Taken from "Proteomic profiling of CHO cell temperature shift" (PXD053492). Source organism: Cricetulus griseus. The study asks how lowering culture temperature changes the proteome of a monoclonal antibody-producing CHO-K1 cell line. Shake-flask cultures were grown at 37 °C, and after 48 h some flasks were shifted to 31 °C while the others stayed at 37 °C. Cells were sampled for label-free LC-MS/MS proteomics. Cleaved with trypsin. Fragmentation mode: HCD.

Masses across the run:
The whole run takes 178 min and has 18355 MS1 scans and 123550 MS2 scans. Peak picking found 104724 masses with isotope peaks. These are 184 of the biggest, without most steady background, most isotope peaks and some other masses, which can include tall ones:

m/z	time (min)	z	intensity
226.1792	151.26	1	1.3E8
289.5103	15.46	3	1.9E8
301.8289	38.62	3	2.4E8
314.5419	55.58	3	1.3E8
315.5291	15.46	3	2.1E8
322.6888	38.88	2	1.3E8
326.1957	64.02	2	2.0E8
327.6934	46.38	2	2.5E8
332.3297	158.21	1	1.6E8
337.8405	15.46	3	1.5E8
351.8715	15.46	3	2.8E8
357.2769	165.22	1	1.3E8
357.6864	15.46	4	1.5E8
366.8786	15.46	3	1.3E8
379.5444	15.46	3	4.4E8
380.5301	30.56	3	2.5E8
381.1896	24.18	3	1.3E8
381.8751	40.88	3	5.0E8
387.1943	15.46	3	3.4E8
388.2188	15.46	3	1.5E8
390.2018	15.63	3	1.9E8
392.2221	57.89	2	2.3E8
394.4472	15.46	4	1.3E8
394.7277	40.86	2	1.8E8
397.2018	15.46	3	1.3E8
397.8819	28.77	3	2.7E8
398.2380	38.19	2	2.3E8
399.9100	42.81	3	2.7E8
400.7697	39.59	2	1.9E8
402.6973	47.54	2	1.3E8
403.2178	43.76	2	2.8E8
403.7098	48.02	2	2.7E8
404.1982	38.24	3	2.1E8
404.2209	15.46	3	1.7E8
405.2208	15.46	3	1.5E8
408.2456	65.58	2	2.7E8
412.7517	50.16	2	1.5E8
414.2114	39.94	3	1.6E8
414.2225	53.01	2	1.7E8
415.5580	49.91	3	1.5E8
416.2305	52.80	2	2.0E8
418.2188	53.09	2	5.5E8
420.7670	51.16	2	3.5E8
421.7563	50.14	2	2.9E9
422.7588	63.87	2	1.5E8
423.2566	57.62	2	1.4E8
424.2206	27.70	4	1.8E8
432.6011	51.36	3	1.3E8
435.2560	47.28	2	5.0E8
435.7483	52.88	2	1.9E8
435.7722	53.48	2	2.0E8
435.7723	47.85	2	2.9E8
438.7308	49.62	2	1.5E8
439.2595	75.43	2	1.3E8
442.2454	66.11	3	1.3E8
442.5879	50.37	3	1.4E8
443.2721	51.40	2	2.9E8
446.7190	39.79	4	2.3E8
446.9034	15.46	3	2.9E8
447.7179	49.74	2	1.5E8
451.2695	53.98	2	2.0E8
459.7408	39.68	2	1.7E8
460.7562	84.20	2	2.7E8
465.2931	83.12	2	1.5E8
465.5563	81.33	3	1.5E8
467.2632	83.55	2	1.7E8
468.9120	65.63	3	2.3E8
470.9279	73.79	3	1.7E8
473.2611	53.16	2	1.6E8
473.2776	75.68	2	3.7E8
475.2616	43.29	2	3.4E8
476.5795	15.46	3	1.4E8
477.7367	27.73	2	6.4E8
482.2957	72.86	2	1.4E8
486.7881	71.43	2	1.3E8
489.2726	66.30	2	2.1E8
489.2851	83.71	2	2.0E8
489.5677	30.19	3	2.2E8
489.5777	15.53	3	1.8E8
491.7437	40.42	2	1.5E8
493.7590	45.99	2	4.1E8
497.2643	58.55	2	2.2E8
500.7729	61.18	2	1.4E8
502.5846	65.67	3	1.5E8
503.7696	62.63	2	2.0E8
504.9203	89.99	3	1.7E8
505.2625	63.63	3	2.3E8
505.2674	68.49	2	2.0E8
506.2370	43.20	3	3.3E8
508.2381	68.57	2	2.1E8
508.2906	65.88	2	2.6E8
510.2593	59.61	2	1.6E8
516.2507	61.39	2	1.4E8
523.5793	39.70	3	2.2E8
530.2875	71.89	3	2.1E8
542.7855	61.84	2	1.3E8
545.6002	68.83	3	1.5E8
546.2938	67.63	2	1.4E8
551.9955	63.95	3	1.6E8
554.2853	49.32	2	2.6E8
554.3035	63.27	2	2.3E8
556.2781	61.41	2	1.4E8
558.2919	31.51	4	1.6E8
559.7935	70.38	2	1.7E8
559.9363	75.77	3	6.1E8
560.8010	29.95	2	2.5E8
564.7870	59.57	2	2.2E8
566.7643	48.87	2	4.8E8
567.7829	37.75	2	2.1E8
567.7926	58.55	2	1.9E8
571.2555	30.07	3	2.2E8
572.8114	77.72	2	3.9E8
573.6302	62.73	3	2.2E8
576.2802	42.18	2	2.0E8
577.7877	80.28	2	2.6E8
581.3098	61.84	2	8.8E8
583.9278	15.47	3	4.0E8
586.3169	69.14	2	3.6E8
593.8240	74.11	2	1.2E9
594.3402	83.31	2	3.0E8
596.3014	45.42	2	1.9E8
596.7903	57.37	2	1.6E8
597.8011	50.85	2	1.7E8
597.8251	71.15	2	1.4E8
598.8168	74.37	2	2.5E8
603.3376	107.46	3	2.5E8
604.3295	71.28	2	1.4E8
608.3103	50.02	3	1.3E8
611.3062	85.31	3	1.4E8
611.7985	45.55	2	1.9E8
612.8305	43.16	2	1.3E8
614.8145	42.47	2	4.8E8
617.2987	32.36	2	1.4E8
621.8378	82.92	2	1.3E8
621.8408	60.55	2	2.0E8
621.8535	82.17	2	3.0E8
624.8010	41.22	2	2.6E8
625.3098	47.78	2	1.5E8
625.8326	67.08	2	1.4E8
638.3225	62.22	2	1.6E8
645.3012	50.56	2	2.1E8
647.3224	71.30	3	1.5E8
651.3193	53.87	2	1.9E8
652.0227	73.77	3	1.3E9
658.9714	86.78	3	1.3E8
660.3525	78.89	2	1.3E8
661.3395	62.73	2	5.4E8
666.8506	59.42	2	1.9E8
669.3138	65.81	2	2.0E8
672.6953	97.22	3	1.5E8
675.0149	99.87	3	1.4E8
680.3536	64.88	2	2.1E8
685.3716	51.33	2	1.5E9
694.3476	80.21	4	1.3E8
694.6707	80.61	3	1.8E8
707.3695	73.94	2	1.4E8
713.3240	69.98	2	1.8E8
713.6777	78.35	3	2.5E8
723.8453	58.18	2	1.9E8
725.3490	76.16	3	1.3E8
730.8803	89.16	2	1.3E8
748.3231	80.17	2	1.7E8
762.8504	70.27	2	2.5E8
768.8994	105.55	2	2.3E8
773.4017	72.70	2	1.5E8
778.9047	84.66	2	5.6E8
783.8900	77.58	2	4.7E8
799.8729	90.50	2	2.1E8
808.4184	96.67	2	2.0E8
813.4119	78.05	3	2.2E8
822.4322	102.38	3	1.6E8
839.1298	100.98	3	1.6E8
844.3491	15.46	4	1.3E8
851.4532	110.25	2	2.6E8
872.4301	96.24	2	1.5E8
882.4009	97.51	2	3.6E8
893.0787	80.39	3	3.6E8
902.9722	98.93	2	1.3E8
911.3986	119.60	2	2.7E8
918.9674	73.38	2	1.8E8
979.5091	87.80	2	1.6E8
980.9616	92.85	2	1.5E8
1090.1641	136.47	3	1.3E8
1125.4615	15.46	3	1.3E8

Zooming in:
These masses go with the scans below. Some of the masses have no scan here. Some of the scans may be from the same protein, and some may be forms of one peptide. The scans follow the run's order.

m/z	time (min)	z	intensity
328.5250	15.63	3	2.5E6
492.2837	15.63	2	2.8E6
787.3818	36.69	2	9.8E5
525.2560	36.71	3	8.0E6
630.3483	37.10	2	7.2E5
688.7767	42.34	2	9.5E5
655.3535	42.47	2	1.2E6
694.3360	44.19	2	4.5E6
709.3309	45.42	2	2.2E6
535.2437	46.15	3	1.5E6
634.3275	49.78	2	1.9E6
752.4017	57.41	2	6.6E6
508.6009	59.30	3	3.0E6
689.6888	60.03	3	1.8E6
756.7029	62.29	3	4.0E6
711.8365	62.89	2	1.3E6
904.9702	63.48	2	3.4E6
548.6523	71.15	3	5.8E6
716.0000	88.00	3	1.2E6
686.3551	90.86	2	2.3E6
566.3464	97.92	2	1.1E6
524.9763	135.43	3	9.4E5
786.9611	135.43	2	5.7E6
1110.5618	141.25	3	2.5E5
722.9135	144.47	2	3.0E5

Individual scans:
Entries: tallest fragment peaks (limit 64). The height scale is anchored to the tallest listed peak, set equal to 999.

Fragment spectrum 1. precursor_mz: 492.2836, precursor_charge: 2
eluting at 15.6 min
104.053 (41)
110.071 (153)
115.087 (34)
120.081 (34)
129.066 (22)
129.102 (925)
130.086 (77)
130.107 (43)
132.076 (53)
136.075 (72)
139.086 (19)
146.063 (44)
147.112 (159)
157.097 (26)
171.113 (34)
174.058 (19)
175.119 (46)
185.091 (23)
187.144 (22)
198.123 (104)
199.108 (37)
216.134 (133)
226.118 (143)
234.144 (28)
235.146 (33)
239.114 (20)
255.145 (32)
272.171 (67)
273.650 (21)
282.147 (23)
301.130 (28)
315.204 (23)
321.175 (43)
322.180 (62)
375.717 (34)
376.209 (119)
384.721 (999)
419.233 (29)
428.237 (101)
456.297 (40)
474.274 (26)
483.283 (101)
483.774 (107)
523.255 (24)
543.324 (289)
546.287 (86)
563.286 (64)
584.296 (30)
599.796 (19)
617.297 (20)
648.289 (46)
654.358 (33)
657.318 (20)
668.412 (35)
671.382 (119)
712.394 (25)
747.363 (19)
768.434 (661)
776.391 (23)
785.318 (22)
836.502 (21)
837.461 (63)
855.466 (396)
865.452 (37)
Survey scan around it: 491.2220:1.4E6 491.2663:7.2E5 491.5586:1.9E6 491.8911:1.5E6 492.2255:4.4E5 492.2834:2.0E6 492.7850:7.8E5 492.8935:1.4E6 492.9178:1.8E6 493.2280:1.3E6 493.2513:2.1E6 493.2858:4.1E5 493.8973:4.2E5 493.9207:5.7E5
Peak labels:
mz,ion
175.119,y1
272.171,y2
456.297,y4
543.324,y5
671.382,y6
768.434,y7
384.721,y7++
855.466,y8
428.237,y8++
216.134,b2
712.394,b7
255.145,y2-NH3
654.358,y6-NH3
375.717,y7-H2O++
376.209,y7-NH3++
837.461,y8-H2O
419.233,y8-H2O++
198.123,b2-H2O
199.108,b2-NH3
483.283,precursor-H2O++
483.774,precursor-NH3++
157.097,int SP-CO
185.091,int SP
226.118,int PQ
Candidates:
1. KSPQSALPR, probability 0.99
From: Myb-binding protein 1A isoform X3 (Mybbp1a, A0A9J7GDD4)

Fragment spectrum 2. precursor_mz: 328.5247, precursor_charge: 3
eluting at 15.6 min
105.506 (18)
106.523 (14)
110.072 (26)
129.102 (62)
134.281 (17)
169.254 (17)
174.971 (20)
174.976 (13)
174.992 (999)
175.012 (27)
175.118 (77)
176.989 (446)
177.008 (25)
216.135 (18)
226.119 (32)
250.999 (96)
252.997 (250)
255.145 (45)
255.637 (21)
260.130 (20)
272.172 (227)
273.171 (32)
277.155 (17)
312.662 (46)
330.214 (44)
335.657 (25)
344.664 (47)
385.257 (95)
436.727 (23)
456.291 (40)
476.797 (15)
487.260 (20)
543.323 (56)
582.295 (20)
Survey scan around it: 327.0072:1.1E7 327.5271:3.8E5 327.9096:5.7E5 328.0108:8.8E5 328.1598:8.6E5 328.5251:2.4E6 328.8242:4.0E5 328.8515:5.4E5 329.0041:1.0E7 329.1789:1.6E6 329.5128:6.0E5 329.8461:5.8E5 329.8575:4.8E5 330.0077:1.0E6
The same neutral mass as scan 1, at another charge and at about the same time. Shared peaks include scan 1's b2, y1, y2, y4 and y5.
Peak labels:
mz,ion
175.118,y1
272.172,y2
385.257,y3
456.291,y4
543.323,y5
216.135,b2
255.145,y2-NH3
255.637,b5-H2O++
582.295,b6-NH3
Candidates:
1. KSPQSALPR, probability 0.99
From: Myb-binding protein 1A isoform X3 (Mybbp1a, A0A9J7GDD4)

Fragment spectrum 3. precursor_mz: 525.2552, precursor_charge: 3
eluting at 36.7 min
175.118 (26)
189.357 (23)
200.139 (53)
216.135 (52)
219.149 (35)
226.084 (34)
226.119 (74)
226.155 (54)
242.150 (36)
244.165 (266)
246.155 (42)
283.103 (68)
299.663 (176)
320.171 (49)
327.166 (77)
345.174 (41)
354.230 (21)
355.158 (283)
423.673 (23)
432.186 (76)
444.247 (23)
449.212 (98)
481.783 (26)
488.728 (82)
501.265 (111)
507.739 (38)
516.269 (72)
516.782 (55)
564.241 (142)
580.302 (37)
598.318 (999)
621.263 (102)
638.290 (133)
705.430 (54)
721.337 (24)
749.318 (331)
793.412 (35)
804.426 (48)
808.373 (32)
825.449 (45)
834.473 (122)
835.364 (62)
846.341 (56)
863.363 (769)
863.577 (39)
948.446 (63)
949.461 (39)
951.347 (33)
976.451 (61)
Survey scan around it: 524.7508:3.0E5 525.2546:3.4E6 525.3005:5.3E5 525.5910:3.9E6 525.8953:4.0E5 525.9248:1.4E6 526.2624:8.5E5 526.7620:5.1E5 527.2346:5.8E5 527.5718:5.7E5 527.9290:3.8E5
Peak labels:
mz,ion
244.165,y2
444.247,y4
501.265,y5
598.318,y6
299.663,y6++
825.449,y8
320.171,b2
449.212,b3
564.241,b4
621.263,b5
749.318,b6
863.363,b7
432.186,b7++
976.451,b8
488.728,b8++
226.155,y2-H2O
580.302,y6-H2O
846.341,b7-NH3
423.673,b7-NH3++
835.364,a7
226.119,int PGA
355.158,int PGAE
Candidates:
1. RYEDGQNLPGAEPK, probability 0.99
From: Myb-binding protein 1A isoform X3 (Mybbp1a, A0A9J7GDD4)

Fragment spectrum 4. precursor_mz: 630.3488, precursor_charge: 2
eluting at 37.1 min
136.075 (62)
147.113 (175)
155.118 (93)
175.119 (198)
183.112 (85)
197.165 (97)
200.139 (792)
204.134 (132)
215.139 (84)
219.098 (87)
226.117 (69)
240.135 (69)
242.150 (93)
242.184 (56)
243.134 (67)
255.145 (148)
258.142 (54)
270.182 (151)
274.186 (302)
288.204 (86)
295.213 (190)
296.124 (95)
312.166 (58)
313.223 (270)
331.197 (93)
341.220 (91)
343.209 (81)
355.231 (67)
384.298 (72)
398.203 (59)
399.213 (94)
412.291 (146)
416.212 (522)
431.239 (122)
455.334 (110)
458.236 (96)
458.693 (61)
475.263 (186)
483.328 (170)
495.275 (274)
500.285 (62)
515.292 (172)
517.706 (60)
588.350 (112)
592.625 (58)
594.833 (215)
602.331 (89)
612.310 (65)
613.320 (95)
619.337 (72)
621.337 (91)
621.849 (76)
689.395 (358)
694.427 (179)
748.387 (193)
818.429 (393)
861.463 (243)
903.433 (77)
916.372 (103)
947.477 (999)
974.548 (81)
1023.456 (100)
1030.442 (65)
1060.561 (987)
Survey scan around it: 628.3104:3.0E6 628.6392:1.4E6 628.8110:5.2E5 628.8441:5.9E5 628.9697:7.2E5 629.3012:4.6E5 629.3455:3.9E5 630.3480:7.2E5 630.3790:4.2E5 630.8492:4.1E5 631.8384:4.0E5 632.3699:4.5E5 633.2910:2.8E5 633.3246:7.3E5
Peak labels:
mz,ion
175.119,y1
475.263,y4
588.350,y5
689.395,y6
818.429,y7
947.477,y8
1060.561,y9
594.833,y10++
200.139,b2
313.223,b3
458.236,y4-NH3
183.112,b2-NH3
295.213,b3-H2O
215.139,int TI
242.184,int KI
243.134,int IE
Candidates:
1. AKIEETITQAR, probability 0.99
From: Calcium channel, voltage-dependent, alpha2/delta subunit 1 (Cacna2d1, A0A8C2LHS8)

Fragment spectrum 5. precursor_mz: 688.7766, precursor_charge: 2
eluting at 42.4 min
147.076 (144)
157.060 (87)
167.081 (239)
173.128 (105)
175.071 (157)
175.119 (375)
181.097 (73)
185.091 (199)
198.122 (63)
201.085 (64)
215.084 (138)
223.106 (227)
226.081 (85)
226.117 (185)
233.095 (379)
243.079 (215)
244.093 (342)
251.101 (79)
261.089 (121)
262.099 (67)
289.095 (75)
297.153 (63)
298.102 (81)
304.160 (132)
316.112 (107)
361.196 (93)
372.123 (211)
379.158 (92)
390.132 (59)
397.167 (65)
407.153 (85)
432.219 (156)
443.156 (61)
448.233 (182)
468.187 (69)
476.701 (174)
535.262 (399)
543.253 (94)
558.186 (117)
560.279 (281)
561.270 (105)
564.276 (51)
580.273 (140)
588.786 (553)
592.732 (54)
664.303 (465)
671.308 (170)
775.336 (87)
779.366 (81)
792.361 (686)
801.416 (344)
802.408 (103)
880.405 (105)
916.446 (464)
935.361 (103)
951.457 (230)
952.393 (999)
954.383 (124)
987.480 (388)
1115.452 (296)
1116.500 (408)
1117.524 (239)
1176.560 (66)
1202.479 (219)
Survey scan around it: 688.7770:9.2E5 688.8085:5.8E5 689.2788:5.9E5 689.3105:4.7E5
Peak labels:
mz,ion
175.119,y1
361.196,y2
448.233,y3
535.262,y4
664.303,y5
792.361,y6
952.393,y7
476.701,y7++
1115.452,y8
1202.479,y9
175.071,b2
262.099,b3
775.336,y6-NH3
935.361,y7-NH3
468.187,y7-NH3++
592.732,y9-H2O++
157.060,b2-H2O
244.093,b3-H2O
407.153,b4-H2O
147.076,a2
223.106,int SY-CO
251.101,int SY
289.095,int C[Carbamidomethyl]Q
Candidates:
1. SSSYC[Carbamidomethyl]QESSWR, probability 0.99
From: Torsin-1A-interacting protein 1 (Tor1aip1, A0A9J7G567)

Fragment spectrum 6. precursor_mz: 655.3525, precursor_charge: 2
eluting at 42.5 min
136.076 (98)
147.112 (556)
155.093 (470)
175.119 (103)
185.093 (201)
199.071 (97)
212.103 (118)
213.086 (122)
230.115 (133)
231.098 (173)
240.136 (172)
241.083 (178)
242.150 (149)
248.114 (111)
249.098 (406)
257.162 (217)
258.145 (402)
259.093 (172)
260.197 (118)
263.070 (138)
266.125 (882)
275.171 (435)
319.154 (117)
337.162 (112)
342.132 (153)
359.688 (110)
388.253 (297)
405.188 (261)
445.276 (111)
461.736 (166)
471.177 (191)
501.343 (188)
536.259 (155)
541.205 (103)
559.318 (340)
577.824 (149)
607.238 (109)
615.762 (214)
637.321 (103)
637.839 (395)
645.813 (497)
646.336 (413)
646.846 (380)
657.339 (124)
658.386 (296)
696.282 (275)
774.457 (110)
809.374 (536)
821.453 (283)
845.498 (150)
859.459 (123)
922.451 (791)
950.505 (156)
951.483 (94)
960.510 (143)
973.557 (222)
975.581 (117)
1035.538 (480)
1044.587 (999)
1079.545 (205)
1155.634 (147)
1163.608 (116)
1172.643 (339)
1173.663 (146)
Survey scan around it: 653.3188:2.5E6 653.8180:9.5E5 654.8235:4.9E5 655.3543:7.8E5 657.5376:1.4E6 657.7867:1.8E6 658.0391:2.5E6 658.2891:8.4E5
Peak labels:
mz,ion
147.112,y1
275.171,y2
388.253,y3
501.343,y4
774.457,y6
845.498,y7
973.557,y8
1044.587,y9
1172.643,y10
266.125,b2
337.162,b3
536.259,b5
696.282,b6
809.374,b7
405.188,b7++
922.451,b8
461.736,b8++
1035.538,b9
1163.608,b10
257.162,y2-H2O
258.145,y2-NH3
1155.634,y10-NH3
248.114,b2-H2O
249.098,b2-NH3
319.154,b3-H2O
646.846,precursor-NH3++
242.150,int LQ
Candidates:
1. HQAQAC[Carbamidomethyl]LLLQK, probability 0.99
From: Myb-binding protein 1A isoform X3 (Mybbp1a, A0A9J7GDD4)

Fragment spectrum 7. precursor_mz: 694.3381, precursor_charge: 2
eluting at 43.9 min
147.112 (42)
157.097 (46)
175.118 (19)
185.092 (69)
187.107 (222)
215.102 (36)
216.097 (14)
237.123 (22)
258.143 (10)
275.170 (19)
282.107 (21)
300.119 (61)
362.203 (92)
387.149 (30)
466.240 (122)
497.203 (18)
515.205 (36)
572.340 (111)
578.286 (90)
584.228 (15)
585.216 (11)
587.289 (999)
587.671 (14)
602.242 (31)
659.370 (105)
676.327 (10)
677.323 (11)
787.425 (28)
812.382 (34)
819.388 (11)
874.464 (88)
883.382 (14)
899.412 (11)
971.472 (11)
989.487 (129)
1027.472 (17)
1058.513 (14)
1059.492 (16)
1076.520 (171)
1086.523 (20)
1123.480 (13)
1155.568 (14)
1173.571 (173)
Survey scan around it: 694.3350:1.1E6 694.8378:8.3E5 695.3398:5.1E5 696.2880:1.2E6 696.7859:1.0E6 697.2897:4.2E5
Peak labels:
mz,ion
147.112,y1
275.170,y2
362.203,y3
572.340,y5
659.370,y6
787.425,y7
874.464,y8
989.487,y9
1076.520,y10
1173.571,y11
587.289,y11++
215.102,b2
258.143,y2-NH3
971.472,y9-H2O
1058.513,y10-H2O
1059.492,y10-NH3
1155.568,y11-H2O
578.286,y11-H2O++
187.107,a2
157.097,int PS-CO
185.092,int PS
216.097,int SQ
282.107,int PSD-H2O
300.119,int PSD
387.149,int PSDS
515.205,int PSDSQ
602.242,int PSDSQS
Candidates:
1. DVPSDSQSPISQK, probability 0.99
From: Myb-binding protein 1A isoform X3 (Mybbp1a, A0A9J7GDD4)

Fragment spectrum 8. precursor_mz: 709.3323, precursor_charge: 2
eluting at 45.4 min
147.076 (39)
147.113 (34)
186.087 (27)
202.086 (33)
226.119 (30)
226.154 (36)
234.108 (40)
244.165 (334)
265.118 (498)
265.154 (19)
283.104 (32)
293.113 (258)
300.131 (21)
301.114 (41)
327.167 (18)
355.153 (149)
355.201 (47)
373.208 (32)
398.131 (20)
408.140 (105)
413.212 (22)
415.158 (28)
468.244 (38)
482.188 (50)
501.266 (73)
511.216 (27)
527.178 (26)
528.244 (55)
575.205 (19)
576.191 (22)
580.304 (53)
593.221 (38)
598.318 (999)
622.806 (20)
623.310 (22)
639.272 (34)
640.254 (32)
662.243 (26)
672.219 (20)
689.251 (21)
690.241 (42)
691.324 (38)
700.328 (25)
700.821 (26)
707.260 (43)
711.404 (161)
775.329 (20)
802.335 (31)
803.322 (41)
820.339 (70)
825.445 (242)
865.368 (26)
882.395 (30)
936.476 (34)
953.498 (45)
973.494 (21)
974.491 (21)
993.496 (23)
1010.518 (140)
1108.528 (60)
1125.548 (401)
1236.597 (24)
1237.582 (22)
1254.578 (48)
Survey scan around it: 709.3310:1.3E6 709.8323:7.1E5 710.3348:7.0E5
Relative to scan 3, the neutral mass is about 156.09 Da lighter. The peaks in common include scan 3's y2, y5, y6 and y8. Shifted by that mass: that scan's b3 to 293.113 (b2 here), b4 to 408.140 (b3 here), b6 to 593.221 (b5 here), b7 to 707.260 (b6 here), b8 to 820.339 (b7 here).
Peak labels:
mz,ion
147.113,y1
244.165,y2
373.208,y3
501.266,y5
598.318,y6
711.404,y7
825.445,y8
953.498,y9
1010.518,y10
1125.548,y11
1254.578,y12
293.113,b2
408.140,b3
593.221,b5
707.260,b6
820.339,b7
226.154,y2-H2O
355.201,y3-H2O
580.304,y6-H2O
936.476,y9-NH3
468.244,y9-H2O++
993.496,y10-NH3
1108.528,y11-NH3
1236.597,y12-H2O
1237.582,y12-NH3
575.205,b5-H2O
576.191,b5-NH3
689.251,b6-H2O
690.241,b6-NH3
802.335,b7-H2O
803.322,b7-NH3
265.118,a2
700.328,precursor-H2O++
700.821,precursor-NH3++
186.087,int GQ
226.119,int PGA
300.131,int GQN
301.114,int DGQ
413.212,int GQNL
415.158,int DGQN
Candidates:
1. YEDGQNLPGAEPK, probability 0.99
From: Myb-binding protein 1A isoform X3 (Mybbp1a, A0A9J7GDD4)

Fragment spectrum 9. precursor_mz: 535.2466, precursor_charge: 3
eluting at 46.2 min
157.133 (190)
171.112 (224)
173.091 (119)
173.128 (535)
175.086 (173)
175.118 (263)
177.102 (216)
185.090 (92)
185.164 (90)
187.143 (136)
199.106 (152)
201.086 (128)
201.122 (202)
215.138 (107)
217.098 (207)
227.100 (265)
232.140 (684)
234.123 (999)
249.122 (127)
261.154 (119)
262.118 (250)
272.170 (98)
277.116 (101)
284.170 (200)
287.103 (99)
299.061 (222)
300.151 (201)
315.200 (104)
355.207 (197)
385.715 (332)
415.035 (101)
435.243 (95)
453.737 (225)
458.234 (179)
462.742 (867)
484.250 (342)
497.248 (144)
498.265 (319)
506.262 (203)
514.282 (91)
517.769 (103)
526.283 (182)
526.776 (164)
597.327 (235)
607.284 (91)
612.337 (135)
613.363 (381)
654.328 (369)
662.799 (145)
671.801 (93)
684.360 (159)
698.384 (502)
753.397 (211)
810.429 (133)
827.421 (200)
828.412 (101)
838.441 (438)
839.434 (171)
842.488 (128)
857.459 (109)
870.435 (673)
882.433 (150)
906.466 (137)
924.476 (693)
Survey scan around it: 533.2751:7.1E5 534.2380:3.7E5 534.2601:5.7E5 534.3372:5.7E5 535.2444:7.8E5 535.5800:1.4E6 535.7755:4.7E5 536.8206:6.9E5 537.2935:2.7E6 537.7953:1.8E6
Peak labels:
mz,ion
284.170,y2
355.207,y3
484.250,y4
597.327,y5
698.384,y6
827.421,y7
924.476,y8
462.742,y8++
506.262,y9++
607.284,y11++
671.801,y12++
262.118,b2
906.466,y8-H2O
453.737,y8-H2O++
497.248,y9-H2O++
662.799,y12-H2O++
234.123,a2
Candidates:
1. NFEDSSPETIEAHK, probability 0.99
From: Importin-11 (Ipo11, A0A8C2LVK9)

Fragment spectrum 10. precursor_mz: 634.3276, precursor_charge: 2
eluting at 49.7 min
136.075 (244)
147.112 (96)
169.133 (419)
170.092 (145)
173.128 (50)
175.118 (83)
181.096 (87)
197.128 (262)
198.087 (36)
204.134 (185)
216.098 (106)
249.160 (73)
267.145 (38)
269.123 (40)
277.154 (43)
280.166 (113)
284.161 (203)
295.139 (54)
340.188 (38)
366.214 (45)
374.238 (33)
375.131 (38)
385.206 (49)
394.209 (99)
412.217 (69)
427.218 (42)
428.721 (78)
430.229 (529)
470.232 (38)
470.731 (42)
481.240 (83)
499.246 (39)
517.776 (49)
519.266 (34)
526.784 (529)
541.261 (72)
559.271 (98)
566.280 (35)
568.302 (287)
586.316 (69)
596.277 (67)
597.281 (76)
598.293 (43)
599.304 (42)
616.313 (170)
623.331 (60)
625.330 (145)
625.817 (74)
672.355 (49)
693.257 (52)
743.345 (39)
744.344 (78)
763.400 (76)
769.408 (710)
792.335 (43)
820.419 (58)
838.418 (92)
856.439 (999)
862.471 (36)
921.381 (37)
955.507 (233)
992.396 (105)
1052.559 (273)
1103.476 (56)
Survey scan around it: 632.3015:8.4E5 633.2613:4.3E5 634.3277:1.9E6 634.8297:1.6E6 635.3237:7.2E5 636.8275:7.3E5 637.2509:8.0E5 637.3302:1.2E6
Peak labels:
mz,ion
147.112,y1
204.134,y2
430.229,y4
559.271,y5
672.355,y6
769.408,y7
385.206,y7++
856.439,y8
428.721,y8++
955.507,y9
1052.559,y10
526.784,y10++
216.098,b3
412.217,b5
499.246,b6
541.261,y5-H2O
517.776,y10-H2O++
568.302,y11-H2O++
198.087,b3-H2O
295.139,b4-H2O
394.209,b5-H2O
481.240,b6-H2O
820.419,b9-H2O
625.330,precursor-H2O++
625.817,precursor-NH3++
169.133,int PV-CO
197.128,int PV
284.161,int PVS
340.188,int PIE
427.218,int SPIE
566.280,int PIEPE
Candidates:
1. GGTPVSPIEPEGK, probability 0.99
From: Myb-binding protein 1A isoform X3 (Mybbp1a, A0A9J7GDD4)

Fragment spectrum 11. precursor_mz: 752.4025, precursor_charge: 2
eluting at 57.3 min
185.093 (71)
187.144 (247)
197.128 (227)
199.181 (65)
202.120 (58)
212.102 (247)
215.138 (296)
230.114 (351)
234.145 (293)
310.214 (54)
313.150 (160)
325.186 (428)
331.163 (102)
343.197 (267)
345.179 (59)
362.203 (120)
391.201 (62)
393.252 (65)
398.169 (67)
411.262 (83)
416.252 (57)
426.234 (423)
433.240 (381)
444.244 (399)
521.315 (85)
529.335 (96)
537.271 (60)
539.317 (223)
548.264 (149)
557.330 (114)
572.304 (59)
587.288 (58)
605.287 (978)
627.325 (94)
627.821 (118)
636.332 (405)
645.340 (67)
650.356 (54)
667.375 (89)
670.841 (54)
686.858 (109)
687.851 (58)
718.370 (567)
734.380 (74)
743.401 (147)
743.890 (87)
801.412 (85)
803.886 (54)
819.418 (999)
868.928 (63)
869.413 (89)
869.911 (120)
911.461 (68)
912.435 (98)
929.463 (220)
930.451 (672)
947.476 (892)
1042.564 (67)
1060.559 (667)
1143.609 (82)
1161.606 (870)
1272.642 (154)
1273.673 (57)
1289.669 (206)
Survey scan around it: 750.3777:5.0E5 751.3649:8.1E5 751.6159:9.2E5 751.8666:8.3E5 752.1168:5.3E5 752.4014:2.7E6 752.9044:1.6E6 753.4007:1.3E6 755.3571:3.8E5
Peak labels:
mz,ion
234.145,y2
362.203,y3
433.240,y4
548.264,y5
605.287,y6
718.370,y7
819.418,y8
947.476,y9
1060.559,y10
1161.606,y11
1289.669,y12
645.340,y12++
215.138,b2
343.197,b3
444.244,b4
557.330,b5
345.179,y3-NH3
801.412,y8-H2O
929.463,y9-H2O
930.451,y9-NH3
572.304,y11-H2O++
1272.642,y12-NH3
636.332,y12-H2O++
686.858,y13-H2O++
197.128,b2-H2O
325.186,b3-H2O
426.234,b4-H2O
539.317,b5-H2O
667.375,b6-H2O
187.144,a2
416.252,a4
529.335,a5
743.401,precursor-H2O++
743.890,precursor-NH3++
202.120,int TQ-CO
212.102,int TQ-H2O
230.114,int TQ
313.150,int TQT-H2O
331.163,int TQT
Candidates:
1. LTQTLQTLGDAQSK, probability 0.99
From: Myb-binding protein 1A isoform X3 (Mybbp1a, A0A9J7GDD4)

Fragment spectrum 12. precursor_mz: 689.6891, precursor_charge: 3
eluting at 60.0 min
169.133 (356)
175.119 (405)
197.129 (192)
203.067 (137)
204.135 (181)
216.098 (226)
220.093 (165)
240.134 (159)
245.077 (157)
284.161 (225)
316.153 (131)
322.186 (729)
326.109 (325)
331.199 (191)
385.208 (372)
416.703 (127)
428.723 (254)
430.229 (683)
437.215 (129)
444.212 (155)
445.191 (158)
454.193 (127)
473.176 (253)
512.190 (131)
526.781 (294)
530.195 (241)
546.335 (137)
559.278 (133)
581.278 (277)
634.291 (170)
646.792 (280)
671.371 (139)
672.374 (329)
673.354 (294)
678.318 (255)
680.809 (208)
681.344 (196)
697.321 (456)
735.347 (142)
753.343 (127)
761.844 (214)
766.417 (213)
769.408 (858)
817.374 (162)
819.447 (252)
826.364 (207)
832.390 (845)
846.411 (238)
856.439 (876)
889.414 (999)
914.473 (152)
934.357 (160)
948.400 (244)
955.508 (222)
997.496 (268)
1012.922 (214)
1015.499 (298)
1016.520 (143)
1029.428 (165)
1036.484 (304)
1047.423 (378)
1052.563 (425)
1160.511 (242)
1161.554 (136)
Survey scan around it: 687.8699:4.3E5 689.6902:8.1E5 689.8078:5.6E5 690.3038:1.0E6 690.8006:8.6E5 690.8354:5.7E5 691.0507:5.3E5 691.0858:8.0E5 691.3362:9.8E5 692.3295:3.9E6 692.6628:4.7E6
Against scan 10, the neutral mass is about 799.40 Da heavier. Shared peaks include that scan's y5, y7, y7++, y8, y8++, y9, y10 and y10++. Shifted by that mass: scan 10's b3 to 1015.499 (b10 here).
Peak labels:
mz,ion
204.135,y2
430.229,y4
559.278,y5
769.408,y7
385.208,y7++
856.439,y8
428.723,y8++
955.508,y9
1052.563,y10
526.781,y10++
1015.499,b10
316.153,y3-NH3
240.134,b2-H2O
997.496,b10-H2O
216.098,int GGT
284.161,int PVS
Candidates:
1. EKLSQVN[Deamidated]GGTPVSPIEPEGK, probability 0.75
2. EKLSQ[Deamidated]VNGGTPVSPIEPEGK, probability 0.05
3. anything else, probability 0.20
Same sequence; the site is what is uncertain.
From: Myb-binding protein 1A isoform X3 (Mybbp1a, A0A9J7GDD4), if the peptide is right

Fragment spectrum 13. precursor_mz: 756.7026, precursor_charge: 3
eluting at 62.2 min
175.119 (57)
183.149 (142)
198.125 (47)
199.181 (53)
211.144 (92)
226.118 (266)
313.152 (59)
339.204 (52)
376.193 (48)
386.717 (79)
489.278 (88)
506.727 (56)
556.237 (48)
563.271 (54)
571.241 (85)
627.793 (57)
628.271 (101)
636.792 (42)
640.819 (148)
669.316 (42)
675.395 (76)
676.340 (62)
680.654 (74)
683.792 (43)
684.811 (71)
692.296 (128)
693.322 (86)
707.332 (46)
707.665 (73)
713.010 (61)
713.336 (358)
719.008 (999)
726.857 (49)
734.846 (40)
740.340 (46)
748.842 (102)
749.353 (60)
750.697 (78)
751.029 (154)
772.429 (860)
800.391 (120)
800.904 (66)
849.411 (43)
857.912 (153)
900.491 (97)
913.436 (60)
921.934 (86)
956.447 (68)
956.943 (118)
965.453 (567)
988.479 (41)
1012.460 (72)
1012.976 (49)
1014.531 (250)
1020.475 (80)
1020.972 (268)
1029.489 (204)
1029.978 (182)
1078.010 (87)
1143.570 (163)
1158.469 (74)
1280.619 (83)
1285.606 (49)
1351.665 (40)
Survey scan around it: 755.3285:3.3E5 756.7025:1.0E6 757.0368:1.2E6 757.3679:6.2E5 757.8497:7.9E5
Peak labels:
mz,ion
175.119,y1
376.193,y3
489.278,y4
772.429,y7
386.717,y7++
900.491,y8
1014.531,y9
1143.570,y10
1280.619,y11
640.819,y11++
1351.665,y12
676.340,y12++
726.857,y13++
800.391,y14++
857.912,y15++
921.934,y16++
965.453,y17++
1029.489,y18++
1078.010,y19++
719.008,y19+++
211.144,b2
339.204,b3
669.316,b6
988.479,b9
563.271,b10++
627.793,b11++
684.811,b12++
748.842,b13++
913.436,y16-NH3++
956.447,y17-H2O++
956.943,y17-NH3++
1020.475,y18-H2O++
1020.972,y18-NH3++
740.340,b13-NH3++
183.149,a2
750.697,precursor-H2O+++
751.029,precursor-NH3+++
198.125,int PQ-CO
226.118,int PQ
313.152,int PQS
556.237,int PQSQD
Candidates:
1. LPQSQDFTAHENQPSVLNSR, probability 0.99
From: Torsin-1A-interacting protein 1 (Tor1aip1, A0A9J7G567)

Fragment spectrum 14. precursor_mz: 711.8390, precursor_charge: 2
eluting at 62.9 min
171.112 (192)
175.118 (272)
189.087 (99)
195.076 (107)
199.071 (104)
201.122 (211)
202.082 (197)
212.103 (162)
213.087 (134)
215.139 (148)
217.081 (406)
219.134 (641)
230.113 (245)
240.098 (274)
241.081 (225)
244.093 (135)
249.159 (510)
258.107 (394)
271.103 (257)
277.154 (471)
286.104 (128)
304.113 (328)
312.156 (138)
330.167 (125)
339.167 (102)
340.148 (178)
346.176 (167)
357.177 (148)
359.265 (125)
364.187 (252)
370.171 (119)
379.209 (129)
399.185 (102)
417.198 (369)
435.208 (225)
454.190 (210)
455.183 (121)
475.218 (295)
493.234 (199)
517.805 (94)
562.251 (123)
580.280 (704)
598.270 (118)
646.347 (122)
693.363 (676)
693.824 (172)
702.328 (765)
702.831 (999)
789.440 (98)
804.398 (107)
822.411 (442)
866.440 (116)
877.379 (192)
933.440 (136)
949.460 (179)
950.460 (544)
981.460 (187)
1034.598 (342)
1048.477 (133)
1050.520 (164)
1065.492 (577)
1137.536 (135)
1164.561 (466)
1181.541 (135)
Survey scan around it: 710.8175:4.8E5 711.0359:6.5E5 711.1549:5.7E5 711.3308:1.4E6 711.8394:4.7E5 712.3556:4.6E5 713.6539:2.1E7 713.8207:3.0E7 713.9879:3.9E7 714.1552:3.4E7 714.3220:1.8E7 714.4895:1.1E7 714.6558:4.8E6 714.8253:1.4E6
Peak labels:
mz,ion
175.118,y1
379.209,y3
580.280,y5
693.363,y6
822.411,y7
950.460,y8
1065.492,y9
1164.561,y10
258.107,b2
357.177,b3
804.398,y7-H2O
933.440,y8-NH3
1048.477,y9-NH3
240.098,b2-H2O
241.081,b2-NH3
339.167,b3-H2O
340.148,b3-NH3
454.190,b4-H2O
455.183,b4-NH3
230.113,a2
702.328,precursor-H2O++
702.831,precursor-NH3++
201.122,int LS
202.082,int SN
244.093,int DQ
312.156,int ELS-H2O
330.167,int ELS
Candidates:
1. QEVDQELSNGFR isolated at M+1, probability 0.99
From: Torsin-1A-interacting protein 1 (Tor1aip1, A0A9J7G567)

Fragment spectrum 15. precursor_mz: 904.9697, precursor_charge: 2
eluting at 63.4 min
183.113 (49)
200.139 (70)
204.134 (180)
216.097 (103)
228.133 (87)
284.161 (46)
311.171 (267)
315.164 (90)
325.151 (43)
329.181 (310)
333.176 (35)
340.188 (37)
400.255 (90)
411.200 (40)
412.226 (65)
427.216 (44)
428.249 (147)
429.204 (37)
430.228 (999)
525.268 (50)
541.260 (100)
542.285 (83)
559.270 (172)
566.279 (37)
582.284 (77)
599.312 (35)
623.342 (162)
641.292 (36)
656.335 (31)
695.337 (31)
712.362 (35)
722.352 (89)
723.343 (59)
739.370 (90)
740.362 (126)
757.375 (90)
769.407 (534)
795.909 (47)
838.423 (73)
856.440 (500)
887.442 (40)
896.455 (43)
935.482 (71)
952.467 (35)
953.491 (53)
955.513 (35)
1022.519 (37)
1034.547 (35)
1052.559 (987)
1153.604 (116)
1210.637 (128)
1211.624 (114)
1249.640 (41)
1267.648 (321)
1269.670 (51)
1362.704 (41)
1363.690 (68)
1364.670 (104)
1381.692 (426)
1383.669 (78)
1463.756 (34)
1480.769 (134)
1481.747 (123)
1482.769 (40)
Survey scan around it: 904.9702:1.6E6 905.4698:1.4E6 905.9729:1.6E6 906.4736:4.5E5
Against scan 10, the neutral mass is about 541.28 Da heavier. Recurring here: scan 10's y2, y4, y5, y7, y8, y9 and y10. Moved by the same mass: that scan's b3 to 757.375 (b8 here).
Peak labels:
mz,ion
204.134,y2
333.176,y3
430.228,y4
559.270,y5
769.407,y7
856.440,y8
955.513,y9
1052.559,y10
1153.604,y11
1210.637,y12
1267.648,y13
1381.692,y14
1480.769,y15
329.181,b3
428.249,b4
599.312,b6
656.335,b7
757.375,b8
315.164,y3-H2O
541.260,y5-H2O
838.423,y8-H2O
1034.547,y10-H2O
1249.640,y13-H2O
1363.690,y14-H2O
1364.670,y14-NH3
795.909,y16-H2O++
183.113,b2-H2O
311.171,b3-H2O
525.268,b5-NH3
582.284,b6-NH3
739.370,b8-H2O
740.362,b8-NH3
1022.519,b11-H2O
400.255,a4
896.455,precursor-NH3++
200.139,int QV-CO
216.097,int SQ
228.133,int QV
284.161,int PVS
340.188,int PIE
427.216,int SPIE
429.204,int SQVN
566.279,int PIEPE
623.342,int PVSPIE
Candidates:
1. LSQVNGGTPVSPIEPEGK, probability 0.99
From: Myb-binding protein 1A isoform X3 (Mybbp1a, A0A9J7GDD4)

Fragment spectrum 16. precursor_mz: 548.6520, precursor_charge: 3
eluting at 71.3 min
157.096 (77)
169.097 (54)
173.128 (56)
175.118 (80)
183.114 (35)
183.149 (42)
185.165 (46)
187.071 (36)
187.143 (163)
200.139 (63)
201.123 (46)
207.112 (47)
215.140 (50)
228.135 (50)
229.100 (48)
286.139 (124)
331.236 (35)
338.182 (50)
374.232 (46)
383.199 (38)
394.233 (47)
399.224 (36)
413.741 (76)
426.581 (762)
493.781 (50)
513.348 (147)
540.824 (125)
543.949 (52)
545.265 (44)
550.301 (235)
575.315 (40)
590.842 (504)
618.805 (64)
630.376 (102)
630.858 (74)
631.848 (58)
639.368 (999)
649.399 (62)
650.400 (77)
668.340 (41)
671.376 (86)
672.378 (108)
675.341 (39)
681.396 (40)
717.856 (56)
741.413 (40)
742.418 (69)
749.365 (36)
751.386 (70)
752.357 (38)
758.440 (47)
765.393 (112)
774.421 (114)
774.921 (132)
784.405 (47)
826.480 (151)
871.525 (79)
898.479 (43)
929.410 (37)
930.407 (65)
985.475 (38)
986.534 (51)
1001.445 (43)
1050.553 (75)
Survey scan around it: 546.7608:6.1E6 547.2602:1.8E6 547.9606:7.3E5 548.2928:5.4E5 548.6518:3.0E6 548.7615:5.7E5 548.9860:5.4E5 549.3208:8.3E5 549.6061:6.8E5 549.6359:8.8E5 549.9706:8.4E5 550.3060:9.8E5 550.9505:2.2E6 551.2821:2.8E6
Peak labels:
mz,ion
331.236,y3
671.376,y6
201.123,b2
338.182,b3
649.399,b6
183.114,b2-H2O
173.128,a2
Candidates:
1. ISHVVLPVQPENALK, probability 0.90
From: Torsin-1A-interacting protein 1 (Tor1aip1, A0A9J7G567)

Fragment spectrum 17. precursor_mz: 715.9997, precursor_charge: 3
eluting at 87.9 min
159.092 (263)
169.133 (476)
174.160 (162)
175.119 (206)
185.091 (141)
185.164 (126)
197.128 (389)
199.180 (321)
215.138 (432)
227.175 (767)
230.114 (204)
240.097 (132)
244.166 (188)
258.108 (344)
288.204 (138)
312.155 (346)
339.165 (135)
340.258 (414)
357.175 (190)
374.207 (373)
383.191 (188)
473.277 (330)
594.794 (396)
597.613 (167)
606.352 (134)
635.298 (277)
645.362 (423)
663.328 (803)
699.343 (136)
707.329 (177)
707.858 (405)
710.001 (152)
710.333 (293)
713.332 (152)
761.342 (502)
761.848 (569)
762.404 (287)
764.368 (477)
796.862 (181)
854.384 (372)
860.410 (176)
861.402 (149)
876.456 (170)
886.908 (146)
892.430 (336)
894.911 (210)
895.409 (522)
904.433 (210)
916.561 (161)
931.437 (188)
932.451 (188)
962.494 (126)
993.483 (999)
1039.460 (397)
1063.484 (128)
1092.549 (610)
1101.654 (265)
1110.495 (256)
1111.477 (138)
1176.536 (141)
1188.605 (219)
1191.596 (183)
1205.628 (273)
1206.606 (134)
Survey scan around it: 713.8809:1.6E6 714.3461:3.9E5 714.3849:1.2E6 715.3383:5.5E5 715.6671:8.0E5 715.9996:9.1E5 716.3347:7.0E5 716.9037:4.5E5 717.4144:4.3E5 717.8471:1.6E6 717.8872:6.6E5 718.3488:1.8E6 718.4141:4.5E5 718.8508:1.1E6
Peak labels:
mz,ion
175.119,y1
1039.460,y8
1110.495,y9
761.342,y12++
796.862,y13++
854.384,y14++
635.298,y16+++
894.911,y15-H2O++
895.409,y15-NH3++
215.138,a2
710.001,precursor-H2O+++
710.333,precursor-NH3+++
312.155,int PVD
383.191,int PVDA
159.092,imm W
761.848,y12++ M+1
Candidates:
1. EIPVDAPWQAPHAEEWDR, probability 0.90
From: Amine oxidase (LOC100760815, A0A9J7GLQ8)
Likely co-fragmented peptide: QEVPSWLENMAFEHHYK (3+), giving b2 258.108, b3 357.175, y5 713.332, y6 860.410, y7 931.437

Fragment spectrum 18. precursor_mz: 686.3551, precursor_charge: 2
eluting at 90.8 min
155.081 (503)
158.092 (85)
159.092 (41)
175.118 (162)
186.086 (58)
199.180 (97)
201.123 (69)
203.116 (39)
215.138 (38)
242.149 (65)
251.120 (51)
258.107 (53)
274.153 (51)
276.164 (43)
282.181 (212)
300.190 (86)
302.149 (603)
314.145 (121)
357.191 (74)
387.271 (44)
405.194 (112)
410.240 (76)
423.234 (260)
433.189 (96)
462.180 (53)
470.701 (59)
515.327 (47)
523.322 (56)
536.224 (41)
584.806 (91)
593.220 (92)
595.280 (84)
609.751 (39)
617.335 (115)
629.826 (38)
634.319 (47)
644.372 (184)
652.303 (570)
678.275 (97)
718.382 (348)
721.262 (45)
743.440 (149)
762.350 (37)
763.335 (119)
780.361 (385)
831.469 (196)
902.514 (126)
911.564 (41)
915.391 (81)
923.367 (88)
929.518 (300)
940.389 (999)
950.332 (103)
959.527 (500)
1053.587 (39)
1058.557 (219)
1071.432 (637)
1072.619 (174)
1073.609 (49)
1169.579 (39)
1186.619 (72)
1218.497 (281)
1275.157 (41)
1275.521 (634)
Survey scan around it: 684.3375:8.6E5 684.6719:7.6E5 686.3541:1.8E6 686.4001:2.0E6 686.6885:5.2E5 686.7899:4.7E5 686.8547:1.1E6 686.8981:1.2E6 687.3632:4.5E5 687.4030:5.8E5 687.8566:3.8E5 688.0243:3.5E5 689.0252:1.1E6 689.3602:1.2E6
Peak labels:
mz,ion
175.118,y1
387.271,y3
515.327,y4
644.372,y5
743.440,y6
929.518,y7
1058.557,y8
1186.619,y9
186.086,b2
314.145,b3
584.806,y9-H2O++
158.092,a2
159.092,imm W
Candidates:
1. NAQEWVEQVIR, probability 0.99
From: Torsin-1A-interacting protein 1 (Tor1aip1, A0A9J7G567)

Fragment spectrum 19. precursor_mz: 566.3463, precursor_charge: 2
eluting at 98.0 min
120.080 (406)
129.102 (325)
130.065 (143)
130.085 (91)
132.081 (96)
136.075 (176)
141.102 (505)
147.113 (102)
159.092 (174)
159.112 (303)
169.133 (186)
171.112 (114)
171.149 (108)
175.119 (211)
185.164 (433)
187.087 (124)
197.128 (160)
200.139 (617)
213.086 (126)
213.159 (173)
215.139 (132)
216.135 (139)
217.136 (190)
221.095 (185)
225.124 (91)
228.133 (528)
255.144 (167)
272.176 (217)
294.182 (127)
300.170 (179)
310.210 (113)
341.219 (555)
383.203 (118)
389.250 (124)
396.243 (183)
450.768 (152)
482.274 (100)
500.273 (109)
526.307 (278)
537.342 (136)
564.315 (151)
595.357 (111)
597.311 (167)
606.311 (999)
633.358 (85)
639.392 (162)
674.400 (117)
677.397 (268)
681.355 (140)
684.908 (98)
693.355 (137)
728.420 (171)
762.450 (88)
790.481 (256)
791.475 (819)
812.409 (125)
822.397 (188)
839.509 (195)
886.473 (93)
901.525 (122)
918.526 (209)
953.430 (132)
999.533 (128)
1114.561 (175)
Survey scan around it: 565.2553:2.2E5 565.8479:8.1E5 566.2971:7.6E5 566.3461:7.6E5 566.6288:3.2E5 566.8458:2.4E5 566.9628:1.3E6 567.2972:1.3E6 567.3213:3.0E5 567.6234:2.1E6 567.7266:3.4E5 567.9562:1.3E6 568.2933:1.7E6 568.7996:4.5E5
Peak labels:
mz,ion
255.144,y2
383.203,y3
482.274,y4
595.357,y5
791.475,y7
396.243,y7++
228.133,b2
341.219,b3
537.342,b5
677.397,y6-NH3
200.139,a2
310.210,int LPV
674.400,int PVLVQH
Candidates:
1. NLLPVLVQHV, probability 0.99
From: Myb-binding protein 1A isoform X3 (Mybbp1a, A0A9J7GDD4)

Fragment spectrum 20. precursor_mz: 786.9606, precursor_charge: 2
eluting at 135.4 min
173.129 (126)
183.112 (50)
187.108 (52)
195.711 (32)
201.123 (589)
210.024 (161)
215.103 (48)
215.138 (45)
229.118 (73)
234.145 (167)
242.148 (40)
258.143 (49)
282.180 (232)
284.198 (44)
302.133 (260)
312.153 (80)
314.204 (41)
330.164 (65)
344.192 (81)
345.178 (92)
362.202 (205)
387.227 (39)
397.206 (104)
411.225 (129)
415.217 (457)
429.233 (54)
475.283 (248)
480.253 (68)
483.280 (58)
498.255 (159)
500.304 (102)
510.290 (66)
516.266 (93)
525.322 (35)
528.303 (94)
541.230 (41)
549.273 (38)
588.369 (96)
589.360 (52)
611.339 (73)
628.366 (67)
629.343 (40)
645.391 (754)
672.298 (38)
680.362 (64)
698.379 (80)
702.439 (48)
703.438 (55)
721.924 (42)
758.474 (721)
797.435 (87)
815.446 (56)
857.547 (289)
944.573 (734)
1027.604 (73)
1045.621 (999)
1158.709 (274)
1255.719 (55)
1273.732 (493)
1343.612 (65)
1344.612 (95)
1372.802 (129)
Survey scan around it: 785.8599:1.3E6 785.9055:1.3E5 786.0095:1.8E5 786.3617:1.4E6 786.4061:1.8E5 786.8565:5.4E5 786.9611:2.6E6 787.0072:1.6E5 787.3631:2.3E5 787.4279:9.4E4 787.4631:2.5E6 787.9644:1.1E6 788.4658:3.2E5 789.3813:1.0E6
Peak labels:
mz,ion
234.145,y2
362.202,y3
475.283,y4
588.369,y5
645.391,y6
758.474,y7
857.547,y8
944.573,y9
1045.621,y10
1158.709,y11
1273.732,y12
1372.802,y13
201.123,b2
415.217,b4
528.303,b5
629.343,b6
815.446,b8
344.192,y3-H2O
345.178,y3-NH3
628.366,y6-NH3
1027.604,y10-H2O
1255.719,y12-H2O
183.112,b2-H2O
282.180,b3-H2O
397.206,b4-H2O
510.290,b5-H2O
611.339,b6-H2O
797.435,b8-H2O
173.129,a2
500.304,a5
187.108,int SV
215.103,int VD
215.138,int LT
229.118,int DL
242.148,int LQ
284.198,int LGL
302.133,int SVD
312.153,int DLT-H2O
330.164,int DLT
429.233,int VDLT
Candidates:
1. LSVDLTSVLGLLQSK, probability 0.99
From: Myb-binding protein 1A isoform X3 (Mybbp1a, A0A9J7GDD4)

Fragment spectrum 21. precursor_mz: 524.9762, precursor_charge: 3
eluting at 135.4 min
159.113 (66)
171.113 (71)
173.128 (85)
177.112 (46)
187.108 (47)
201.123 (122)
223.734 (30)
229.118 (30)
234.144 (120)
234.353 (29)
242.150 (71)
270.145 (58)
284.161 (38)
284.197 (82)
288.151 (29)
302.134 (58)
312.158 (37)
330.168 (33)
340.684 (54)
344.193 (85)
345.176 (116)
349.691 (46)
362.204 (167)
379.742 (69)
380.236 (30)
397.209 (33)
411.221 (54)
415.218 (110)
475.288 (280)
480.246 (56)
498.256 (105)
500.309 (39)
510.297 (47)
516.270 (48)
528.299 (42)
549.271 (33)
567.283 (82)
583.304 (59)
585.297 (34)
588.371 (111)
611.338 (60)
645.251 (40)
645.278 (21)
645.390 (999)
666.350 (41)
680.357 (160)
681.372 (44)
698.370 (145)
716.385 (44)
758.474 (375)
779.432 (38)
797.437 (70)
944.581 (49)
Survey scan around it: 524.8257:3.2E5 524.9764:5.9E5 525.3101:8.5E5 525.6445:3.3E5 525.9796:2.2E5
The same neutral mass as scan 20, at another charge and at about the same time. The peaks in common include that scan's b5, y2, y3, y4, y5, y6, y7 and y9.
Peak labels:
mz,ion
234.144,y2
362.204,y3
475.288,y4
588.371,y5
645.390,y6
758.474,y7
379.742,y7++
944.581,y9
201.123,b2
415.218,b4
528.299,b5
716.385,b7
344.193,y3-H2O
345.176,y3-NH3
397.209,b4-H2O
510.297,b5-H2O
611.338,b6-H2O
698.370,b7-H2O
797.437,b8-H2O
173.128,a2
500.309,a5
159.113,int SV-CO
171.113,int LG
187.108,int SV
229.118,int DL
242.150,int LQ
284.197,int LGL
302.134,int SVD
330.168,int DLT
Candidates:
1. LSVDLTSVLGLLQSK, probability 0.99
From: Myb-binding protein 1A isoform X3 (Mybbp1a, A0A9J7GDD4)

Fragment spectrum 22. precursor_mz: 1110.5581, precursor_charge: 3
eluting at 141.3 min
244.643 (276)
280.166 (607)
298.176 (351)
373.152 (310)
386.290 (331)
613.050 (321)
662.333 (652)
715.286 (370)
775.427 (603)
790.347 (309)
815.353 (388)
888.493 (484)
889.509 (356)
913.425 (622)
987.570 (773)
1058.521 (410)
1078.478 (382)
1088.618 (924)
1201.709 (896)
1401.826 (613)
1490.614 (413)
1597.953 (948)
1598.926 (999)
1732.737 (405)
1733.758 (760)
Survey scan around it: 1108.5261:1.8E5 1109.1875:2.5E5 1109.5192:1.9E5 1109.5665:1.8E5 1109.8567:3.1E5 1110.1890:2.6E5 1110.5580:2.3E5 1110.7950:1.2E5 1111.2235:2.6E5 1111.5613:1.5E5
Peak labels:
mz,ion
662.333,y6
775.427,y7
888.493,y8
987.570,y9
1088.618,y10
1201.709,y11
1401.826,y13
1597.953,y15
715.286,b8
913.425,b10
1732.737,b18
280.166,int PVT-H2O
298.176,int PVT
Candidates:
1. AASSDPGEVVSSAC[Carbamidomethyl]AVDEPVTVLTVILDADLTK, probability 0.90
From: Dystroglycan 1 (Dag1, A0A9J7K4Y0)

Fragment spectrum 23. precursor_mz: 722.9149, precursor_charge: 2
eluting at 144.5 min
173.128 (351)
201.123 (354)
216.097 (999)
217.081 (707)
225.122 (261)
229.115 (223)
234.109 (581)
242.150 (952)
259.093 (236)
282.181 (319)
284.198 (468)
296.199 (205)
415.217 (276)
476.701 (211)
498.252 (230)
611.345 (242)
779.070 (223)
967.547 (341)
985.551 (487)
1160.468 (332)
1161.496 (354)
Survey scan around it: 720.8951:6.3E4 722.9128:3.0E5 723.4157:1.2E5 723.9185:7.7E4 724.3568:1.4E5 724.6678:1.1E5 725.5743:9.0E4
Compared with scan 20, this peptide measures about 128.09 Da lighter. Shared peaks include scan 20's b2 and b4. Moved by the same mass: that scan's y3 to 234.109 (y2 here).
Peak labels:
mz,ion
234.109,y2
201.123,b2
415.217,b4
985.551,b10
216.097,y2-H2O
217.081,y2-NH3
282.181,b3-H2O
611.345,b6-H2O
967.547,b10-H2O
173.128,a2
242.150,int LQ
284.198,int LGL
Candidates:
1. LSVDLTSVLGLLQS, probability 0.90
From: Myb-binding protein 1A isoform X3 (Mybbp1a, A0A9J7GDD4)

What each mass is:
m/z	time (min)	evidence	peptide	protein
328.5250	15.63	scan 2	KSPQSALPR	Mybbp1a
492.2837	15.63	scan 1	KSPQSALPR	Mybbp1a
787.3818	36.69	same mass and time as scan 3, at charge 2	RYEDGQNLPGAEPK	Mybbp1a
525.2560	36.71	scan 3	RYEDGQNLPGAEPK	Mybbp1a
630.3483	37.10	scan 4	AKIEETITQAR	Cacna2d1
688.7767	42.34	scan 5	SSSYC[Carbamidomethyl]QESSWR	Tor1aip1
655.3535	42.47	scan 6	HQAQAC[Carbamidomethyl]LLLQK	Mybbp1a
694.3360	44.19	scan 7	DVPSDSQSPISQK	Mybbp1a
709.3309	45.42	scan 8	YEDGQNLPGAEPK	Mybbp1a
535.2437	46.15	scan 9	NFEDSSPETIEAHK	Ipo11
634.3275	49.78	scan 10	GGTPVSPIEPEGK	Mybbp1a
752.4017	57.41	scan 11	LTQTLQTLGDAQSK	Mybbp1a
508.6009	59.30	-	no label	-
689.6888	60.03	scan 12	EKLSQVN[Deamidated]GGTPVSPIEPEGK (uncertain)	Mybbp1a, if the peptide is right
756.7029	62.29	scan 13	LPQSQDFTAHENQPSVLNSR	Tor1aip1
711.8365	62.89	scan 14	QEVDQELSNGFR isolated at M+1	Tor1aip1
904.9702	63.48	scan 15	LSQVNGGTPVSPIEPEGK	Mybbp1a
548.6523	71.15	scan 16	ISHVVLPVQPENALK	Tor1aip1
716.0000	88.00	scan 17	EIPVDAPWQAPHAEEWDR	Amine oxidase (A0A9J7GLQ8)
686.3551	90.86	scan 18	NAQEWVEQVIR	Tor1aip1
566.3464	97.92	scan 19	NLLPVLVQHV	Mybbp1a
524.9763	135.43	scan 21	LSVDLTSVLGLLQSK	Mybbp1a
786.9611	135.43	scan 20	LSVDLTSVLGLLQSK	Mybbp1a
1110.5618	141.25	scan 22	AASSDPGEVVSSAC[Carbamidomethyl]AVDEPVTVLTVILDADLTK	Dag1
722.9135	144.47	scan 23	LSVDLTSVLGLLQS	Mybbp1a

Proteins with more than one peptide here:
- Scans 1, 2, 3, 6, 7, 8, 10, 11, 15, 19, 20, 21 and 23: 11 peptides of Myb-binding protein 1A isoform X3 (Mybbp1a, A0A9J7GDD4). These scans cover residues 942-955, 1011-1020, 1028-1038, 1065-1078, 1103-1117, 1162-1174, 1275-1292 and 1307-1315 of its 1347 residues. Scan 12 may belong here too.
- Scans 5, 13, 14, 16 and 18: 5 peptides of Torsin-1A-interacting protein 1 (Tor1aip1, A0A9J7G567). These scans cover residues 263-293, 297-307, 470-481 and 575-589 of its 594 residues.